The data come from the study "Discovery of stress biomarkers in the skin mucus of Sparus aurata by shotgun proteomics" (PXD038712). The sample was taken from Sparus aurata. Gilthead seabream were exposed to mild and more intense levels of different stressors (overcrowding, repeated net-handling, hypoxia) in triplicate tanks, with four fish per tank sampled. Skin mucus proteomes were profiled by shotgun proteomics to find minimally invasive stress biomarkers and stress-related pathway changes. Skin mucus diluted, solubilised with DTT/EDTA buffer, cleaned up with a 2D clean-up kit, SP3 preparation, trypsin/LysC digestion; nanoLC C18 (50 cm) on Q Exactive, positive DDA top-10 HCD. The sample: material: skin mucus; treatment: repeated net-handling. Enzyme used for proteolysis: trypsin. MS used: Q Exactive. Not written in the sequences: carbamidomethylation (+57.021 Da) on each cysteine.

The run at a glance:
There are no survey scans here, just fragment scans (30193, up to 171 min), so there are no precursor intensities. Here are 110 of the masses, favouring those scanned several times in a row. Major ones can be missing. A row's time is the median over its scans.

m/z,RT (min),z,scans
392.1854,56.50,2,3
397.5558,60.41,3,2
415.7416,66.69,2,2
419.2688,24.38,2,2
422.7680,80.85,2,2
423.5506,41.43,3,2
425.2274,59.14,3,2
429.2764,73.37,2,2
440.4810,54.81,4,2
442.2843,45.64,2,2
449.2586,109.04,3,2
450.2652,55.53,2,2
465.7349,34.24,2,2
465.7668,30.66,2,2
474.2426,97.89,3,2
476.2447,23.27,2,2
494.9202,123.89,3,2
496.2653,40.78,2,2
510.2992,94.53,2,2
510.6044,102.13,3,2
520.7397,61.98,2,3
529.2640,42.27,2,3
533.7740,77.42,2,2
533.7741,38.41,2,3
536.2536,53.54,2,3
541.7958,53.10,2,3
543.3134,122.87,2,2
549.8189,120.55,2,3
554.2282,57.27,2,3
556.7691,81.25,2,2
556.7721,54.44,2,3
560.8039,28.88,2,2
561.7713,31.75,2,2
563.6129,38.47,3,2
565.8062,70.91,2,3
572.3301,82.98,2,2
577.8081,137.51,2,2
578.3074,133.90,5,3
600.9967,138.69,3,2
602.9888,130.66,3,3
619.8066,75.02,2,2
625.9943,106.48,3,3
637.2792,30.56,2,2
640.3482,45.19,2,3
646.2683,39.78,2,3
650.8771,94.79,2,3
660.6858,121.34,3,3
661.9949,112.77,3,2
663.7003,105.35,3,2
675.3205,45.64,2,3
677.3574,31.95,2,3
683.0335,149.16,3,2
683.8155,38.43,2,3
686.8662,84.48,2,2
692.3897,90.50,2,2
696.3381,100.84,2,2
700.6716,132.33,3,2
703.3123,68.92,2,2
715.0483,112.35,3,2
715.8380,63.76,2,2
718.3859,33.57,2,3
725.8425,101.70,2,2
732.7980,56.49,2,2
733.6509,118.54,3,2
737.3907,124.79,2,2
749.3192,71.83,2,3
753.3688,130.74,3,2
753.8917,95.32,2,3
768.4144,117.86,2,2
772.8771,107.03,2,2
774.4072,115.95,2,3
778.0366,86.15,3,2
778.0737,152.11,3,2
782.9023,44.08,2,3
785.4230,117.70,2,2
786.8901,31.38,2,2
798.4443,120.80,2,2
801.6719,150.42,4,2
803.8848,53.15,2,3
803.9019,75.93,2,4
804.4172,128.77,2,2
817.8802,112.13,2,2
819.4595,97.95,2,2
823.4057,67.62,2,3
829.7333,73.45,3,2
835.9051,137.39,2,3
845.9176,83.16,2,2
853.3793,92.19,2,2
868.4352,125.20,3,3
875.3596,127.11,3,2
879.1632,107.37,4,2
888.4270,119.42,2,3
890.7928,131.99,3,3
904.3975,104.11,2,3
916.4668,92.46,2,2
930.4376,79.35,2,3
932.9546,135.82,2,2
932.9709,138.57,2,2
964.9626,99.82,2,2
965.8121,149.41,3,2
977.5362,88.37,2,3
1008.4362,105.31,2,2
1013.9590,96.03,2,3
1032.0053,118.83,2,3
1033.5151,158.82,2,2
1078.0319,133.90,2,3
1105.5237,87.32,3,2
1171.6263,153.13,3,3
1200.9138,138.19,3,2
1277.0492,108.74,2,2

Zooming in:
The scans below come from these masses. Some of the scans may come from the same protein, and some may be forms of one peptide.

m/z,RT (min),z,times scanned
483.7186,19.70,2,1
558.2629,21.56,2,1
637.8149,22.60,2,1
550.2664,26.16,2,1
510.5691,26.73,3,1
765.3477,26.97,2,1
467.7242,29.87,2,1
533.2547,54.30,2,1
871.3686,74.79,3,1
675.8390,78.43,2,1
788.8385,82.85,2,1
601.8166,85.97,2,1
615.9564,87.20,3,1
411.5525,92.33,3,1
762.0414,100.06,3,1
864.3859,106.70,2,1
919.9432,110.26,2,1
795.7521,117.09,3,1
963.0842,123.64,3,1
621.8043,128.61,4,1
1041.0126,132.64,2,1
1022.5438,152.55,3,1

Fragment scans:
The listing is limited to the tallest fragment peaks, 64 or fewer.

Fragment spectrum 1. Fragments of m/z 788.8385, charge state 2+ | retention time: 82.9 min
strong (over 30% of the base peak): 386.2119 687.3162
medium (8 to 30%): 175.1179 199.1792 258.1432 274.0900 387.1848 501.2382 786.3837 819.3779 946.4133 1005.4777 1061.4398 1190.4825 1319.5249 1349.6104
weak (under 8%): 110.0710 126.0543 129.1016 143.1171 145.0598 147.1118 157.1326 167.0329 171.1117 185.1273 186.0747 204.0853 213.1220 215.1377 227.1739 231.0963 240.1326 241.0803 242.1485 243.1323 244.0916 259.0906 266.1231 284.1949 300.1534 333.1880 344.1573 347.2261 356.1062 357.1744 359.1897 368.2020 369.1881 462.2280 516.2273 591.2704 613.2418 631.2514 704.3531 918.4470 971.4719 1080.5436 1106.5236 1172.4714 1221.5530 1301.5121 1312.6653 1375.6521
Labelled peaks: y1 at 175.1179, y3 at 386.2119, y4 at 501.2382, y5 at 687.3162, y6 at 786.3837, y7 at 946.4133, y8 at 1061.4398, y9 at 1190.4825, y10 at 1319.5249, b2 at 145.0598, b3 at 258.1432, b4 at 387.1848, b5 at 516.2273, b6 at 631.2514, y3-H2O at 368.2020, y3-NH3 at 369.1881, y9-H2O at 1172.4714, y10-H2O at 1301.5121, b3-H2O at 240.1326, b6-H2O at 613.2418, a4 at 359.1897, internal GL-CO at 143.1171, internal GL at 171.1117, internal LE-CO at 215.1377, internal EE-CO at 231.0963, internal EE-H2O at 241.0803, internal LE at 243.1323, internal EE at 259.0906, internal GLE at 300.1534
Top hit: SGLEEDCVWDPNR (very high, 99%)
From: Grass carp reovirus (GCRV)-induced gene 2i (A0A671XFE0)

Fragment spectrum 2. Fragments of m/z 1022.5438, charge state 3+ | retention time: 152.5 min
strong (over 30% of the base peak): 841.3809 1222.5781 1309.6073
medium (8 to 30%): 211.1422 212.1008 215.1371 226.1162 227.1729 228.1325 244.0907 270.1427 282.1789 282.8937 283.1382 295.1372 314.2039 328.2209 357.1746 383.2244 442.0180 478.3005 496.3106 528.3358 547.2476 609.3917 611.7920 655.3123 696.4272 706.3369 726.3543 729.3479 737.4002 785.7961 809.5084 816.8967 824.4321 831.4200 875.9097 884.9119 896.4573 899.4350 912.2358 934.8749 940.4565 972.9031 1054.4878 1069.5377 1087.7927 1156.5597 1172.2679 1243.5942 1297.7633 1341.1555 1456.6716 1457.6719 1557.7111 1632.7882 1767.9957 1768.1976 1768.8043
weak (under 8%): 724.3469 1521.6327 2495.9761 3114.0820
Labelled peaks: y5 at 655.3123, y6 at 726.3543, y7 at 841.3809, y9 at 1054.4878, y11 at 1222.5781, y11^2 at 611.7920, y12 at 1309.6073, y13 at 1456.6716, y14 at 1557.7111, y16 at 1768.8043, y16^2 at 884.9119, b2 at 215.1371, b3 at 328.2209, b5 at 528.3358, y16-H2O^2 at 875.9097, b6-H2O at 609.3917, b8-H2O at 809.5084, internal PN at 212.1008, internal IL at 227.1729, internal LN at 228.1325, internal NE at 244.0907, internal PAN at 283.1382, internal LLS at 314.2039, internal LNE at 357.1746, internal PNTFS at 547.2476, y13 M+1 at 1457.6719
Top hit: TILLSVISLLNEPNTFSPANVDASVM(+15.99)FR picked at isotope +1 (moderate, 75%); else TILLSVISLLNEPNTFSPANVDASVMYR picked at isotope +1 (very low, 10%)
From: E2 ubiquitin-conjugating enzyme (ube2r2, A0A671U219), if the peptide is right

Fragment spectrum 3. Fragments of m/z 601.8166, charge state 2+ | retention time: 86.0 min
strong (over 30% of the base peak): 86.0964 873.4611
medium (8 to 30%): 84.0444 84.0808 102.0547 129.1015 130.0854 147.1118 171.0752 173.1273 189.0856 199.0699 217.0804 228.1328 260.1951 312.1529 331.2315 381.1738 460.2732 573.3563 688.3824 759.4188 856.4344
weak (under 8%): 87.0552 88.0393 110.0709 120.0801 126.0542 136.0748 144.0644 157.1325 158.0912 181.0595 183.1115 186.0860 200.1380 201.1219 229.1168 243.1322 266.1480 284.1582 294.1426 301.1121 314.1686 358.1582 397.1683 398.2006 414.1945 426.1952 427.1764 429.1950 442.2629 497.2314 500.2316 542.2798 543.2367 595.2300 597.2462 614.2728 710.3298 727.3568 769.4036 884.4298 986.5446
Labelled peaks: y1 at 147.1118, y2 at 260.1951, y3 at 331.2315, y4 at 460.2732, y5 at 573.3563, y6 at 688.3824, y7 at 759.4188, y8 at 873.4611, y9 at 986.5446, b2 at 217.0804, y1-H2O at 129.1015, y1-NH3 at 130.0854, y4-H2O at 442.2629, y8-NH3 at 856.4344, b2-H2O at 199.0699, b3-H2O at 312.1529, b4-H2O at 426.1952, b4-NH3 at 427.1764, b5-H2O at 497.2314, a1 at 102.0547, a2 at 189.0856, internal NA-CO at 158.0912, internal SL-CO at 173.1273, internal SL-H2O at 183.1115, internal NA at 186.0860, internal LN-CO at 200.1380, internal SL at 201.1219, internal LN at 228.1328, internal DL at 229.1168, internal LE at 243.1322, internal NAD at 301.1121, internal LEA at 314.1686, internal DLE at 358.1582, internal LNAD at 414.1945, internal ADLE at 429.1950, immonium E-H2O at 84.0444, immonium K-NH3 at 84.0808, immonium L/I at 86.0964, immonium N at 87.0552, immonium D at 88.0393
Top hit: ESLNADLEALK (very high, 99%)
From: a variant or close relative of Apolipoprotein A-I (apoa1, O42175)

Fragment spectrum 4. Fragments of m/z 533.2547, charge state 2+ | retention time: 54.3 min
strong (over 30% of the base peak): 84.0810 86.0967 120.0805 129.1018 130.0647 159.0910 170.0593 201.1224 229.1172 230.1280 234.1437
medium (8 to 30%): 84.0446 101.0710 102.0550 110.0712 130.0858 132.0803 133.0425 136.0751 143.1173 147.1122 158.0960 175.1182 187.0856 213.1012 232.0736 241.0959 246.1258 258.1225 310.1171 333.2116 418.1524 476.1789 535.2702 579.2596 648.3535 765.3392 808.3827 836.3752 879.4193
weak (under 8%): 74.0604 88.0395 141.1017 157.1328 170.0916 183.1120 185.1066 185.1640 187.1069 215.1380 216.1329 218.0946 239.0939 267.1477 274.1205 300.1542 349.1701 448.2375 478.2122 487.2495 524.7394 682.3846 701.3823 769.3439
Labelled peaks: y1 at 147.1122, y2 at 234.1437, y3 at 333.2116, y4 at 448.2375, y5 at 535.2702, y6 at 648.3535, y7 at 808.3827, y8 at 879.4193, b2 at 258.1225, b3 at 418.1524, y1-H2O at 129.1018, y1-NH3 at 130.0858, y2-H2O at 216.1329, a2 at 230.1280, parent-NH3^2 at 524.7394, internal CISD at 476.1789, immonium K-NH3 at 84.0810, immonium L/I at 86.0967, immonium D at 88.0395, immonium C(cam) at 133.0425, immonium W at 159.0910
Top hit: WACISDVSK (very high, 99%)
From: Protein SEC13 homolog (SEC13, A0A671U550)

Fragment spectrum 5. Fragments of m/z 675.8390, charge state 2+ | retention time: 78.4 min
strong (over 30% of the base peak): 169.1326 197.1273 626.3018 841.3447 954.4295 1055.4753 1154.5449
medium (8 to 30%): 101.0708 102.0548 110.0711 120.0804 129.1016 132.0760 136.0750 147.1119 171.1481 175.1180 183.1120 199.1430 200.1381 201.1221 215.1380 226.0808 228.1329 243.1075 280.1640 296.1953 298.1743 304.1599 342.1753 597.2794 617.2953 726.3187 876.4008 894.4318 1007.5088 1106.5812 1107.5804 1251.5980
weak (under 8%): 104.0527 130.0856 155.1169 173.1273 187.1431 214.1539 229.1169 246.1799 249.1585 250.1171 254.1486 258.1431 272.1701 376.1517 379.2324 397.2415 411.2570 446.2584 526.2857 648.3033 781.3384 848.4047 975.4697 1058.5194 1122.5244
Labelled peaks: y1 at 175.1180, y4 at 597.2794, y5 at 726.3187, y6 at 841.3447, y7 at 954.4295, y8 at 1055.4753, y9 at 1154.5449, y10 at 1251.5980, y10^2 at 626.3018, b2 at 197.1273, b3 at 296.1953, b4 at 397.2415, y10-H2O^2 at 617.2953, b4-H2O at 379.2324, a2 at 169.1326, internal VT-CO at 173.1273, internal VT-H2O at 183.1120, internal TL-CO at 187.1431, internal VT at 201.1221, internal TL at 215.1380, internal LD at 229.1169, internal PVT-H2O at 280.1640, internal PVT at 298.1743, internal PVTL at 411.2570, internal PVTLD at 526.2857, immonium E at 102.0548, immonium Y at 136.0750
Top hit: VPVTLDEYCVR (very high, 99%)
From: E2 ubiquitin-conjugating enzyme (cdc34a, A0A671VIR6)

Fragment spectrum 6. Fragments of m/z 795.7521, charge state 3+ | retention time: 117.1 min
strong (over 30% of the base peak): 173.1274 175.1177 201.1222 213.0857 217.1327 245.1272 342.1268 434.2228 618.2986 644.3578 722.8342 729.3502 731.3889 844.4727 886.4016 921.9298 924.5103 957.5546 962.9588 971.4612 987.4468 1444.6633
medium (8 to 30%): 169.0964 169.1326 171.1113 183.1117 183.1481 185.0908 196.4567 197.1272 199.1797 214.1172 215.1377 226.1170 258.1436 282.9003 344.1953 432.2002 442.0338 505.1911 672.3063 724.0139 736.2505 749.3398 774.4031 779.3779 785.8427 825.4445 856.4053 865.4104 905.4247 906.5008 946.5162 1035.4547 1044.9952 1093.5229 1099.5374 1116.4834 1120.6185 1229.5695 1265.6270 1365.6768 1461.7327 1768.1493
Labelled peaks: y4 at 434.2228, y6 at 644.3578, y7 at 731.3889, y8 at 844.4727, y9 at 957.5546, y10 at 1120.6185, y13 at 1461.7327, b8 at 825.4445, b9 at 924.5103, b12 at 1265.6270, y2-H2O at 258.1436, b9-H2O at 906.5008, internal PDE at 342.1268, internal PDEY at 505.1911
Top hit: SKPQPSISVPDEYLISPITGEK (high, 90%)
From: Splicing factor 3A subunit 1 (SF3A1, A0A671UT06)

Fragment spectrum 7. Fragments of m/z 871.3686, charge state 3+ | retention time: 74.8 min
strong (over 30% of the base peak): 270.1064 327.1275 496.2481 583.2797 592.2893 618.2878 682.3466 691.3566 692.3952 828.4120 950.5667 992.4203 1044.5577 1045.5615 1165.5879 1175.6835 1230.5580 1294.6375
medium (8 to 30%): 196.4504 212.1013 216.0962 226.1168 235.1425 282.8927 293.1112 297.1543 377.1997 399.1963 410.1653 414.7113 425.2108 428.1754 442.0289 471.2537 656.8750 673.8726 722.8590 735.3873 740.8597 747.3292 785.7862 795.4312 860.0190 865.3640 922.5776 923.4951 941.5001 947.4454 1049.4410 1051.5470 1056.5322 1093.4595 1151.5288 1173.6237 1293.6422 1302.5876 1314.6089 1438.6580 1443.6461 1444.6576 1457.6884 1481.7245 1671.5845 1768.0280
Labelled peaks: y3 at 377.1997, y5 at 592.2893, y6 at 691.3566, y7 at 828.4120, y7^2 at 414.7113, y8 at 941.5001, y8^2 at 471.2537, y9 at 1056.5322, y11 at 1314.6089, y12 at 1443.6461, y16^2 at 992.4203, y17^2 at 1049.4410, b3 at 212.1013, b4 at 327.1275, b5 at 428.1754, b15 at 1671.5845, y8-H2O at 923.4951, b5-H2O at 410.1653, parent-H2O^3 at 865.3640, internal PGD at 270.1064, y12 M+1 at 1444.6576
Top hit: GPGDTSNFDDYEEEDIHVSQTEK (very high, 99%)
From: a variant or close relative of cAMP-dependent protein kinase catalytic subunit alpha (prkacaa, A0A671YYW3)

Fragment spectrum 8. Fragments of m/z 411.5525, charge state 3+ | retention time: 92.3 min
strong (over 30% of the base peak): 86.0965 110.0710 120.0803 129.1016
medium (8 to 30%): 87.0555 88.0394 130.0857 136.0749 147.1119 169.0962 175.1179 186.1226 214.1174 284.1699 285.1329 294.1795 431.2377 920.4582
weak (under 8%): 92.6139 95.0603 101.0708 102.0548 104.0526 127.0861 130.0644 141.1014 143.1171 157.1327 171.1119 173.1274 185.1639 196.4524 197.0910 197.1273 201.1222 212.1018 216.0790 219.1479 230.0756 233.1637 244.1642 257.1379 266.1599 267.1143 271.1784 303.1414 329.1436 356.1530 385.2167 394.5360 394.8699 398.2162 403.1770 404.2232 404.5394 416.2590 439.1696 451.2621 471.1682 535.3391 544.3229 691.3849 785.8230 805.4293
Labelled peaks: y1 at 147.1119, y2 at 284.1699, y3 at 431.2377, y4 at 544.3229, y5 at 691.3849, y6 at 805.4293, y7 at 920.4582, b2 at 214.1174, y1-H2O at 129.1016, y1-NH3 at 130.0857, y2-H2O at 266.1599, b2-NH3 at 197.0910, a2 at 186.1226, internal DN at 230.0756, internal FH-CO at 257.1379, internal FH at 285.1329, internal NVD at 329.1436, internal IFH at 398.2162, immonium L/I at 86.0965, immonium N at 87.0555, immonium D at 88.0394, immonium H at 110.0710, immonium F at 120.0803
Top hit: VNVDNFIFHK (very high, 99%)
From: Protein kinase C (PRKCD, A0A671W994)

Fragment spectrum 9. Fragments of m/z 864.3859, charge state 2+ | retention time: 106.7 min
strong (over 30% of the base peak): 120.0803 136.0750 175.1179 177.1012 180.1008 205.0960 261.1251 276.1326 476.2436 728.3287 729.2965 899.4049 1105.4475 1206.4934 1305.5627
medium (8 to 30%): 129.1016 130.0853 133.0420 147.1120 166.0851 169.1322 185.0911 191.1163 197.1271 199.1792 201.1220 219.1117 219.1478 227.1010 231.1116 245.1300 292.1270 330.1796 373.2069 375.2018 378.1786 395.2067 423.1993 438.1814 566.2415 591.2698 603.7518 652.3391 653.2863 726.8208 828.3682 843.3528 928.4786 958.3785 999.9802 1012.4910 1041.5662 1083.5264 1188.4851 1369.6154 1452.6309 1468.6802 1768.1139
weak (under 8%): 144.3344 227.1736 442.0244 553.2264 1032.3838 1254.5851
Labelled peaks: y1 at 175.1179, y4 at 476.2436, y5 at 591.2698, y6 at 728.3287, y7 at 843.3528, y8 at 958.3785, y9 at 1105.4475, y9^2 at 553.2264, y10 at 1206.4934, y10^2 at 603.7518, y11 at 1305.5627, y11^2 at 653.2863, y12 at 1452.6309, y12^2 at 726.8208, b2 at 205.0960, b3 at 276.1326, b4 at 423.1993, y10-H2O at 1188.4851, a2 at 177.1012, a4 at 395.2067, internal FA-CO at 191.1163, internal VT at 201.1220, internal FA at 219.1117, immonium F at 120.0803
Top hit: GFAFVTFDDHDSVDR (very high, 99%)
From: Heterogeneous nuclear ribonucleoprotein A1b (HNRNPA1L2, A0A671X7L2)

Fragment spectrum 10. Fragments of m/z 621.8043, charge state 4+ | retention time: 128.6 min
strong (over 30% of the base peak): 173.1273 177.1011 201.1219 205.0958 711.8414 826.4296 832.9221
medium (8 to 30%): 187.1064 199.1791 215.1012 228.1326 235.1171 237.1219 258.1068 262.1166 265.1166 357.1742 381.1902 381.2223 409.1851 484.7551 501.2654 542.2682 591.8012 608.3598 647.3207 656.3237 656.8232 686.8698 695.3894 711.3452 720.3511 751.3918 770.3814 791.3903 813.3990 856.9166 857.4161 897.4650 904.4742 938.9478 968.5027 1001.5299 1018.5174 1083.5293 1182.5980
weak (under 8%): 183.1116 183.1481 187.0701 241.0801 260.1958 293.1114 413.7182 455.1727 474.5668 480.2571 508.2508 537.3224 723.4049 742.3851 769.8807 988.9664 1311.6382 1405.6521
Labelled peaks: y3 at 381.2223, y4 at 537.3224, y5 at 608.3598, y6 at 695.3894, y7 at 826.4296, y7^2 at 413.7182, y8 at 897.4650, y9 at 968.5027, y9^2 at 484.7551, y10 at 1083.5293, y10^2 at 542.2682, y11 at 1182.5980, y11^2 at 591.8012, y12 at 1311.6382, y12^2 at 656.3237, y13^2 at 720.3511, y14^2 at 769.8807, y15^2 at 813.3990, y16^2 at 856.9166, y18^2 at 988.9664, b2 at 205.0958, b3 at 262.1166, b4 at 409.1851, b5 at 508.2508, y12-H2O^2 at 647.3207, y13-H2O^2 at 711.3452, y13-NH3^2 at 711.8414, a2 at 177.1011, a4 at 381.1902, a5 at 480.2571, internal VT-CO at 173.1273, internal VT-H2O at 183.1116, internal DA at 187.0701, internal SV at 187.1064, internal VT at 201.1219, internal VD at 215.1012, internal VQ at 228.1326, internal PH at 235.1171, internal TY-CO at 237.1219, internal QE at 258.1068, internal TY at 265.1166, internal VQE at 357.1742, y12^2 M+1 at 656.8232, y14^2 M+1 at 770.3814, y16^2 M+1 at 857.4161
Top hit: GFGFVTYSSVQEVDAAMSARPHK (very high, 99%)
From: Heterogeneous nuclear ribonucleoprotein A1b (HNRNPA1L2, A0A671X7L2)

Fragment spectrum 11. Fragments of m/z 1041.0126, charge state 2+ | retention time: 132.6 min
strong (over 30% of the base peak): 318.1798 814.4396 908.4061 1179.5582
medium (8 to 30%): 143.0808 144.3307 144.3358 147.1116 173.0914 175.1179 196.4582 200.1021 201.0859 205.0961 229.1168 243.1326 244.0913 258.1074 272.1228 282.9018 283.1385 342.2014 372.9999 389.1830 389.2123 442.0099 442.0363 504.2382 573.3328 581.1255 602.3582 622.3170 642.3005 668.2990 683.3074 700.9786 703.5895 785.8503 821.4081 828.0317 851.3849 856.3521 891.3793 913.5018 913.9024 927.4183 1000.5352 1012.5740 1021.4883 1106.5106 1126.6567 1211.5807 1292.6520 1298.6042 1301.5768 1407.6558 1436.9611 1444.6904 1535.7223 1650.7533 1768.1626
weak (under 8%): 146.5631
Labelled peaks: y1 at 147.1116, y3 at 389.2123, y4 at 504.2382, y7 at 851.3849, y8 at 908.4061, y9 at 1021.4883, y11 at 1179.5582, y12 at 1292.6520, y13 at 1407.6558, y14 at 1535.7223, y15 at 1650.7533, b2 at 205.0961, b3 at 318.1798, y8-NH3 at 891.3793, internal LLD at 342.2014
Top hit: FGLLDQDLGTIGPSYDNQK (very high, 99%)
From: Set1/Ash2 histone methyltransferase complex subunit ASH2 (ASH2L, A0A671YJ81)

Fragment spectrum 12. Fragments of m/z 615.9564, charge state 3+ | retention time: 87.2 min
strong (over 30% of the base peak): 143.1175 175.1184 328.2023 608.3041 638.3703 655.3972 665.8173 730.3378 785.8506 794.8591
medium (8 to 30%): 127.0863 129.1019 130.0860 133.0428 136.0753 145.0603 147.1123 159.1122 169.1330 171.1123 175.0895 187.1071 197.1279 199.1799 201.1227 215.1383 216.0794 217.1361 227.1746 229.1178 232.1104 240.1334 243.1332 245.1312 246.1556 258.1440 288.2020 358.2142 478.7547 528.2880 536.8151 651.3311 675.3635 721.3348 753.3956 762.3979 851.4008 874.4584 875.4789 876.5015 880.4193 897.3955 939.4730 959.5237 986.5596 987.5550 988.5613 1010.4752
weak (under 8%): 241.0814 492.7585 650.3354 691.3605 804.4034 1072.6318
Compared with scan 1, the neutral mass is about 269.18 Da heavier. The peaks in common include scan 1's b2, b3 and y1. Shifted by that mass: that scan's y3 to 655.3972 (y5 here).
Labelled peaks: y1 at 175.1184, y2 at 288.2020, y5 at 655.3972, y5^2 at 328.2023, y7^2 at 478.7547, y8^2 at 528.2880, y9^2 at 608.3041, y10^2 at 665.8173, y11^2 at 730.3378, y12^2 at 794.8591, y13^2 at 851.4008, b2 at 145.0603, b3 at 258.1440, y5-NH3 at 638.3703, y6-NH3 at 753.3956, y7-NH3 at 939.4730, y11-H2O^2 at 721.3348, y12-H2O^2 at 785.8506, b3-H2O at 240.1334, internal GL-CO at 143.1175, internal GL at 171.1123, internal LE-CO at 215.1383, internal LE at 243.1332, immonium C(cam) at 133.0428
Top hit: SGLEEDCVWDPNRIR (very high, 99%)
From: Grass carp reovirus (GCRV)-induced gene 2i (A0A671XFE0)

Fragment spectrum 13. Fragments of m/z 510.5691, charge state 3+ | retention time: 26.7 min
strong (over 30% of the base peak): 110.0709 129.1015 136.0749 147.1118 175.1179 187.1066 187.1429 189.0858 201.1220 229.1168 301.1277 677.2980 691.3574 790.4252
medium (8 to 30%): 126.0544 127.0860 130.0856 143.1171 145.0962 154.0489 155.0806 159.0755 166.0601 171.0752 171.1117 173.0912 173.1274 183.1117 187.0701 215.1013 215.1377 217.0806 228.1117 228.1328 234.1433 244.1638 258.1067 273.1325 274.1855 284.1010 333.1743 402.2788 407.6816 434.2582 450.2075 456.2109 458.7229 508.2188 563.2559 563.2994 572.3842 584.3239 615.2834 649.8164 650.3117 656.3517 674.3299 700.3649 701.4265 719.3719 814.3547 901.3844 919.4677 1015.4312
Labelled peaks: y1 at 175.1179, y2 at 274.1855, y4 at 563.2559, y5 at 677.2980, y6 at 814.3547, y6^2 at 407.6816, y7 at 901.3844, y8 at 1015.4312, y8^2 at 508.2188, y10^2 at 615.2834, y11^3 at 456.2109, b2 at 301.1277, a2 at 273.1325, immonium H at 110.0709, immonium Y at 136.0749
Top hit: YHTINSHNCEVR (very high, 99%)
From: Heterogeneous nuclear ribonucleoprotein A1b (HNRNPA1L2, A0A671X7L2)

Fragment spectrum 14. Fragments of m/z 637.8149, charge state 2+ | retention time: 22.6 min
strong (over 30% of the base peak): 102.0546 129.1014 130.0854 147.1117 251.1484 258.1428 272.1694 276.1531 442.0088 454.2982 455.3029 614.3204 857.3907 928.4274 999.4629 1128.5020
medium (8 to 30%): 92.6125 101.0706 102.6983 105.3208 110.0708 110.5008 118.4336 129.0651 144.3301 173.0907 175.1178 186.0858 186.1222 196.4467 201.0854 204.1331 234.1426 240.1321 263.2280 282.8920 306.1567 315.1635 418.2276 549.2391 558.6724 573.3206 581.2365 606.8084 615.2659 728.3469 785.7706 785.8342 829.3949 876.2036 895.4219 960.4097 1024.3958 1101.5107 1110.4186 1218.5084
Labelled peaks: y1 at 147.1117, y2 at 276.1531, y4 at 418.2276, b5 at 615.2659, b6 at 728.3469, b7 at 857.3907, b8 at 928.4274, b9 at 999.4629, b10 at 1128.5020, y1-H2O at 129.1014, y1-NH3 at 130.0854, y2-H2O at 258.1428, a7 at 829.3949, immonium E at 102.0546
Top hit: AREEEIEAAEK (very high, 99%)
From: DnaJ homolog subfamily C member 8 (DNAJC8, A0A671U310)

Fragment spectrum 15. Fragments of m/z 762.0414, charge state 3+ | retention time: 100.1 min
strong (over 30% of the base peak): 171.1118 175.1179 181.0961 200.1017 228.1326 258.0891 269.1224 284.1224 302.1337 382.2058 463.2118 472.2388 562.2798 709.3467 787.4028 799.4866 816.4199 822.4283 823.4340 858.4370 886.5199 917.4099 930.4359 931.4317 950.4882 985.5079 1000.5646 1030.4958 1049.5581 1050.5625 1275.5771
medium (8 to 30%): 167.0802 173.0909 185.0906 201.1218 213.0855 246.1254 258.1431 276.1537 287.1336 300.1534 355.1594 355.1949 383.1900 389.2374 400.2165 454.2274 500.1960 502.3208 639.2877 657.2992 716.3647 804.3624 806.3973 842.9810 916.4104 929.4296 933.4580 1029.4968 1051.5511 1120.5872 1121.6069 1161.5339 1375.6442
Labelled peaks: y2 at 276.1537, y3 at 389.2374, y4 at 502.3208, y7 at 799.4866, y8 at 886.5199, y9 at 1000.5646, b2 at 200.1017, b3 at 287.1336, b4 at 400.2165, b6 at 657.2992, y2-H2O at 258.1431, b3-H2O at 269.1224, b4-H2O at 382.2058, b4-NH3 at 383.1900, b6-H2O at 639.2877, internal PTEGD at 500.1960
Top hit: QASLPCPTEGDQNSPSLLLEK (very high, 99%)
From: SKI3 subunit of superkiller complex (SKIC3, A0A671Y6Z5)

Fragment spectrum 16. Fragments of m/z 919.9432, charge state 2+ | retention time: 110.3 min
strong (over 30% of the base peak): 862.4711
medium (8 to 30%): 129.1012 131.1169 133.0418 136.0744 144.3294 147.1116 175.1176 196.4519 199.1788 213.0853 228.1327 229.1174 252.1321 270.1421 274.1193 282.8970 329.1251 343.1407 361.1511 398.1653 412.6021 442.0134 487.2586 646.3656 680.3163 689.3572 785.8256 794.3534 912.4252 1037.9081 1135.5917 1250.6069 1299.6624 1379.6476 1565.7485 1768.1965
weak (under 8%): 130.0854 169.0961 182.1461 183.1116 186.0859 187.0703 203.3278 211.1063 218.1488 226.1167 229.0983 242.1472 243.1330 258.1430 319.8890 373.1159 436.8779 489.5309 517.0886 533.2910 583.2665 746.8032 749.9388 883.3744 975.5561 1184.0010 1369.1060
Labelled peaks: y1 at 175.1176, y8 at 862.4711, y9 at 975.5561, y10 at 1135.5917, y11 at 1250.6069, y12 at 1379.6476, y14 at 1565.7485, b2 at 274.1193, b3 at 361.1511, b3-H2O at 343.1407, internal TGV at 258.1430, immonium C(cam) at 133.0418, immonium Y at 136.0744
Top hit: LCSVEDCIPGTGVYLR (very high, 99%)
From: Exosome complex component CSL4 (EXOSC1, A0A671TIV3)

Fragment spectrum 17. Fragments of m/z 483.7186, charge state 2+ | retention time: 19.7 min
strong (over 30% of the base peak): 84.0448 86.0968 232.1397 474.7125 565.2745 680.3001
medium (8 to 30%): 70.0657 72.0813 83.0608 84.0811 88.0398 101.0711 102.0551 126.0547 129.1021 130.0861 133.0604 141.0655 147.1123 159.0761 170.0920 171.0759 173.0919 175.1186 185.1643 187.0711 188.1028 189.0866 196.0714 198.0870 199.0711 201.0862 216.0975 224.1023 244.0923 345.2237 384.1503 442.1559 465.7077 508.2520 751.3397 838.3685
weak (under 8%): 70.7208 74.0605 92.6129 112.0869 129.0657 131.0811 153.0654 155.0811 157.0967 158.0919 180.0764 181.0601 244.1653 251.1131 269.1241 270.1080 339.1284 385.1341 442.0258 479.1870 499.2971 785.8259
Labelled peaks: y1 at 175.1186, y2 at 232.1397, y3 at 345.2237, y4 at 508.2520, y5 at 565.2745, y6 at 680.3001, y7 at 751.3397, y8 at 838.3685, b2 at 216.0975, y1-NH3 at 158.0919, b2-H2O at 198.0870, b2-NH3 at 199.0711, b3-H2O at 269.1241, b3-NH3 at 270.1080, b4-H2O at 384.1503, b4-NH3 at 385.1341, b5-NH3 at 442.1559, a1 at 101.0711, a2 at 188.1028, parent-H2O^2 at 474.7125, internal SA-CO at 131.0811, internal SA-H2O at 141.0655, internal SA at 159.0761, internal AD at 187.0711, internal ADG at 244.0923, immonium Q-NH3 at 84.0448, immonium L/I at 86.0968, immonium D at 88.0398, immonium R-NH3 at 112.0869
Top hit: QSADGM(+31.99)LGR (high, 90%)
From: Grass carp reovirus (GCRV)-induced gene 2i (A0A671XFE0)

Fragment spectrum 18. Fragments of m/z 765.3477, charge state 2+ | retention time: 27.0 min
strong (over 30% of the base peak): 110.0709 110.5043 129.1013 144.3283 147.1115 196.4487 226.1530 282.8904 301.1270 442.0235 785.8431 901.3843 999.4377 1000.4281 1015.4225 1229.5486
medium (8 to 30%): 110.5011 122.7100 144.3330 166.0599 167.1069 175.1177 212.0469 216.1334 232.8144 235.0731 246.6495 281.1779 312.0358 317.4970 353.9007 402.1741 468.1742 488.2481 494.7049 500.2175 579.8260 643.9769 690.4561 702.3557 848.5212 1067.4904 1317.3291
Same neutral mass as scan 13, at another charge and at about the same time. Shared peaks include scan 13's b2, y1, y7 and y8.
Labelled peaks: y1 at 175.1177, y7 at 901.3843, y8 at 1015.4225, y10 at 1229.5486, b2 at 301.1270, b3 at 402.1741, immonium H at 110.0709
Top hit: YHTINSHNCEVR (high, 90%)
From: Heterogeneous nuclear ribonucleoprotein A1b (HNRNPA1L2, A0A671X7L2)

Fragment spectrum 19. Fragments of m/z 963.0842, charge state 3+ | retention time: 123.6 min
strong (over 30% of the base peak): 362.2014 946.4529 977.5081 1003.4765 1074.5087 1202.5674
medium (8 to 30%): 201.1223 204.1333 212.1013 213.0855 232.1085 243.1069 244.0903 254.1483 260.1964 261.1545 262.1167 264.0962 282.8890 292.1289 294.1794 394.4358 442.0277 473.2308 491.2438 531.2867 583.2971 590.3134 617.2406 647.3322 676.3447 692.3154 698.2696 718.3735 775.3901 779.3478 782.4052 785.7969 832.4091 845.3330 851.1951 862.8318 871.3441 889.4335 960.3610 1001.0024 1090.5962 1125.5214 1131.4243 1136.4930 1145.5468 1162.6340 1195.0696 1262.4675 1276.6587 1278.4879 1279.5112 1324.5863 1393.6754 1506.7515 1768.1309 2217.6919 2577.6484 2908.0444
Labelled peaks: -
Top hit: no confident match

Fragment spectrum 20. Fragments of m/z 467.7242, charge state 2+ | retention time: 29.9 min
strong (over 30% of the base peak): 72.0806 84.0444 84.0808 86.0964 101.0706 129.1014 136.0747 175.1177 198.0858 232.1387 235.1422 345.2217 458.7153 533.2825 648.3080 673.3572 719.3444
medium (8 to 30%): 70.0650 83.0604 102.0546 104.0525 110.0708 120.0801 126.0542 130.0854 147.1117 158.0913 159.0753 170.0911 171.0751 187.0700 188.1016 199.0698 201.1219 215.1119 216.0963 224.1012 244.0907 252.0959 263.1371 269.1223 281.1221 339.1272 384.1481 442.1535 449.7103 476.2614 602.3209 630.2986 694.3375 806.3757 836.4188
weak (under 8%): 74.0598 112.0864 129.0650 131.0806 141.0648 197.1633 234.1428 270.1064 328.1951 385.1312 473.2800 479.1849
Relative to scan 17, this peptide measures about 31.99 Da lighter. Shared peaks include scan 17's b2, y1, y2 and y3. Moved by the same mass: that scan's y4 to 476.2614, y5 to 533.2825, y6 to 648.3080, y7 to 719.3444, y8 to 806.3757.
Labelled peaks: y1 at 175.1177, y2 at 232.1387, y3 at 345.2217, y4 at 476.2614, y5 at 533.2825, y6 at 648.3080, y7 at 719.3444, y8 at 806.3757, b2 at 216.0963, y1-NH3 at 158.0913, y2-NH3 at 215.1119, y3-NH3 at 328.1951, y6-H2O at 630.2986, b2-H2O at 198.0858, b2-NH3 at 199.0698, b3-H2O at 269.1223, b3-NH3 at 270.1064, b4-H2O at 384.1481, b4-NH3 at 385.1312, b5-NH3 at 442.1535, a1 at 101.0706, a2 at 188.1016, parent-H2O^2 at 458.7153, internal SA-CO at 131.0806, internal SA-H2O at 141.0648, internal SA at 159.0753, internal AD at 187.0700, internal ADG at 244.0907, immonium Q-NH3 at 84.0444, immonium L/I at 86.0964, immonium M at 104.0525, immonium R-NH3 at 112.0864
Top hit: QSADGMLGR (very high, 99%)
From: Grass carp reovirus (GCRV)-induced gene 2i (A0A671XFE0)
Probable co-eluting peptide: VYAENAIR, 2+, precursor 468.25. Ions: b2 at 263.1371, y4 at 473.2800, y5 at 602.3209, y6 at 673.3572, y7 at 836.4188

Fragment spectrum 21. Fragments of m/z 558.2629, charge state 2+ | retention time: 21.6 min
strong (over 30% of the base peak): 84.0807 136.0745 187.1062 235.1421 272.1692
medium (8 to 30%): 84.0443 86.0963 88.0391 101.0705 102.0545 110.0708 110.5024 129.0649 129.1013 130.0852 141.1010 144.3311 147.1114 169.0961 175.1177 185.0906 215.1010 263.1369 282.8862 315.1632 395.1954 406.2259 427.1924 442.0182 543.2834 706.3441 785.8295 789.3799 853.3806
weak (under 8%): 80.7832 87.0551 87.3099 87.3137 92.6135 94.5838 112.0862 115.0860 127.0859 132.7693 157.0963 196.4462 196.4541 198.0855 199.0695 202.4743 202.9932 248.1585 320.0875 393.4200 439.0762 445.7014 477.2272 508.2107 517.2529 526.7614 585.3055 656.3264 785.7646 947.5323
Labelled peaks: y1 at 147.1114, y2 at 248.1585, y4 at 406.2259, y5 at 543.2834, y6 at 706.3441, y7 at 853.3806, y7^2 at 427.1924, b2 at 263.1369, y1-H2O at 129.1013, y1-NH3 at 130.0852, y7-CH4SO at 789.3799, y7-CH4SO^2 at 395.1954, a2 at 235.1421, immonium K-NH3 at 84.0807, immonium H at 110.0708, immonium Y at 136.0745
Top hit: YVM(+15.99)YHGTTK (very high, 99%)
From: Grass carp reovirus (GCRV)-induced gene 2i (A0A671XFE0)

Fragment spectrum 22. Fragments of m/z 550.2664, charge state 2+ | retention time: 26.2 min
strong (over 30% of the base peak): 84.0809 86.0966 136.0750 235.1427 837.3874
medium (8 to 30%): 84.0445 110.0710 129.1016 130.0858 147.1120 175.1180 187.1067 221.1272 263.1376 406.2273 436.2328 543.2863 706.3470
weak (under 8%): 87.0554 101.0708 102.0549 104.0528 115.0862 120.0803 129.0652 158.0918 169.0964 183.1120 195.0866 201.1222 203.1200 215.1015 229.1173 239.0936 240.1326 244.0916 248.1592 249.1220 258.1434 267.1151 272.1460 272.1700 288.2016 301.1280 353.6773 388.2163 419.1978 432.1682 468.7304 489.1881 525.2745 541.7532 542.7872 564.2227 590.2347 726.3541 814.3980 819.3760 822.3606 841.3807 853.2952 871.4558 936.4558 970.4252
Against scan 21, this peptide measures about 15.99 Da lighter. The peaks in common include that scan's b2, y1, y2, y4, y5 and y6. Shifted by that mass, divided by the ion's charge: scan 21's y7 to 837.3874, y7^2 to 419.1978.
Labelled peaks: y1 at 147.1120, y2 at 248.1592, y4 at 406.2273, y5 at 543.2863, y5^2 at 272.1460, y6 at 706.3470, y6^2 at 353.6773, y7 at 837.3874, y7^2 at 419.1978, y8 at 936.4558, y8^2 at 468.7304, b2 at 263.1376, y1-H2O at 129.1016, y1-NH3 at 130.0858, y4-H2O at 388.2163, y5-H2O at 525.2745, y7-H2O at 819.3760, a2 at 235.1427, parent-NH3^2 at 541.7532, internal HG at 195.0866, internal YH at 301.1280, internal MYH at 432.1682, internal MYHG at 489.1881, immonium K-NH3 at 84.0809, immonium M at 104.0528, immonium H at 110.0710, immonium Y at 136.0750
Top hit: YVMYHGTTK (very high, 99%)
From: Grass carp reovirus (GCRV)-induced gene 2i (A0A671XFE0)

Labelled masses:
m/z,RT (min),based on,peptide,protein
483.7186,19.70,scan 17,QSADGM(+31.99)LGR,Grass carp reovirus (GCRV)-induced gene 2i (A0A671XFE0)
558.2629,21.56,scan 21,YVM(+15.99)YHGTTK,Grass carp reovirus (GCRV)-induced gene 2i (A0A671XFE0)
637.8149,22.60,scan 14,AREEEIEAAEK,DNAJC8
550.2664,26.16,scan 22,YVMYHGTTK,Grass carp reovirus (GCRV)-induced gene 2i (A0A671XFE0)
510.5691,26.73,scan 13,YHTINSHNCEVR,HNRNPA1L2
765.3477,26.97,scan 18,YHTINSHNCEVR,HNRNPA1L2
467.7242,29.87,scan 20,QSADGMLGR,Grass carp reovirus (GCRV)-induced gene 2i (A0A671XFE0)
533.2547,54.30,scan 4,WACISDVSK,SEC13
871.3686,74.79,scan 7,GPGDTSNFDDYEEEDIHVSQTEK,a variant or close relative of prkacaa
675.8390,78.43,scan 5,VPVTLDEYCVR,cdc34a
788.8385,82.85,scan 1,SGLEEDCVWDPNR,Grass carp reovirus (GCRV)-induced gene 2i (A0A671XFE0)
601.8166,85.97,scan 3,ESLNADLEALK,a variant or close relative of apoa1
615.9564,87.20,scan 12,SGLEEDCVWDPNRIR,Grass carp reovirus (GCRV)-induced gene 2i (A0A671XFE0)
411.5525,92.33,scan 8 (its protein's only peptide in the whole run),VNVDNFIFHK,PRKCD (rests on one peptide)
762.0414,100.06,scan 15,QASLPCPTEGDQNSPSLLLEK,SKIC3
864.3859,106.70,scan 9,GFAFVTFDDHDSVDR,HNRNPA1L2
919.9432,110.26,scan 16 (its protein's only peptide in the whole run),LCSVEDCIPGTGVYLR,EXOSC1 (rests on one peptide)
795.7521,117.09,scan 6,SKPQPSISVPDEYLISPITGEK,SF3A1
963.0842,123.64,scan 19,unlabelled,-
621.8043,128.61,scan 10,GFGFVTYSSVQEVDAAMSARPHK,HNRNPA1L2
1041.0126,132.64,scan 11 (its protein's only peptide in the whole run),FGLLDQDLGTIGPSYDNQK,ASH2L (rests on one peptide)
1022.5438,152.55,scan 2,TILLSVISLLNEPNTFSPANVDASVM(+15.99)FR picked at isotope +1 (uncertain),"ube2r2, if the peptide is right"

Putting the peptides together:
- Scans 1, 12, 17, 20, 21 and 22: 4 peptides of Grass carp reovirus (GCRV)-induced gene 2i (A0A671XFE0). These scans cover residues 30-38, 51-59 and 117-131 of its 275 residues.
- Scans 9, 10, 13 and 18: 3 peptides of Heterogeneous nuclear ribonucleoprotein A1b (HNRNPA1L2, A0A671X7L2). These scans cover residues 55-77, 146-160 and 166-177 of its 344 residues.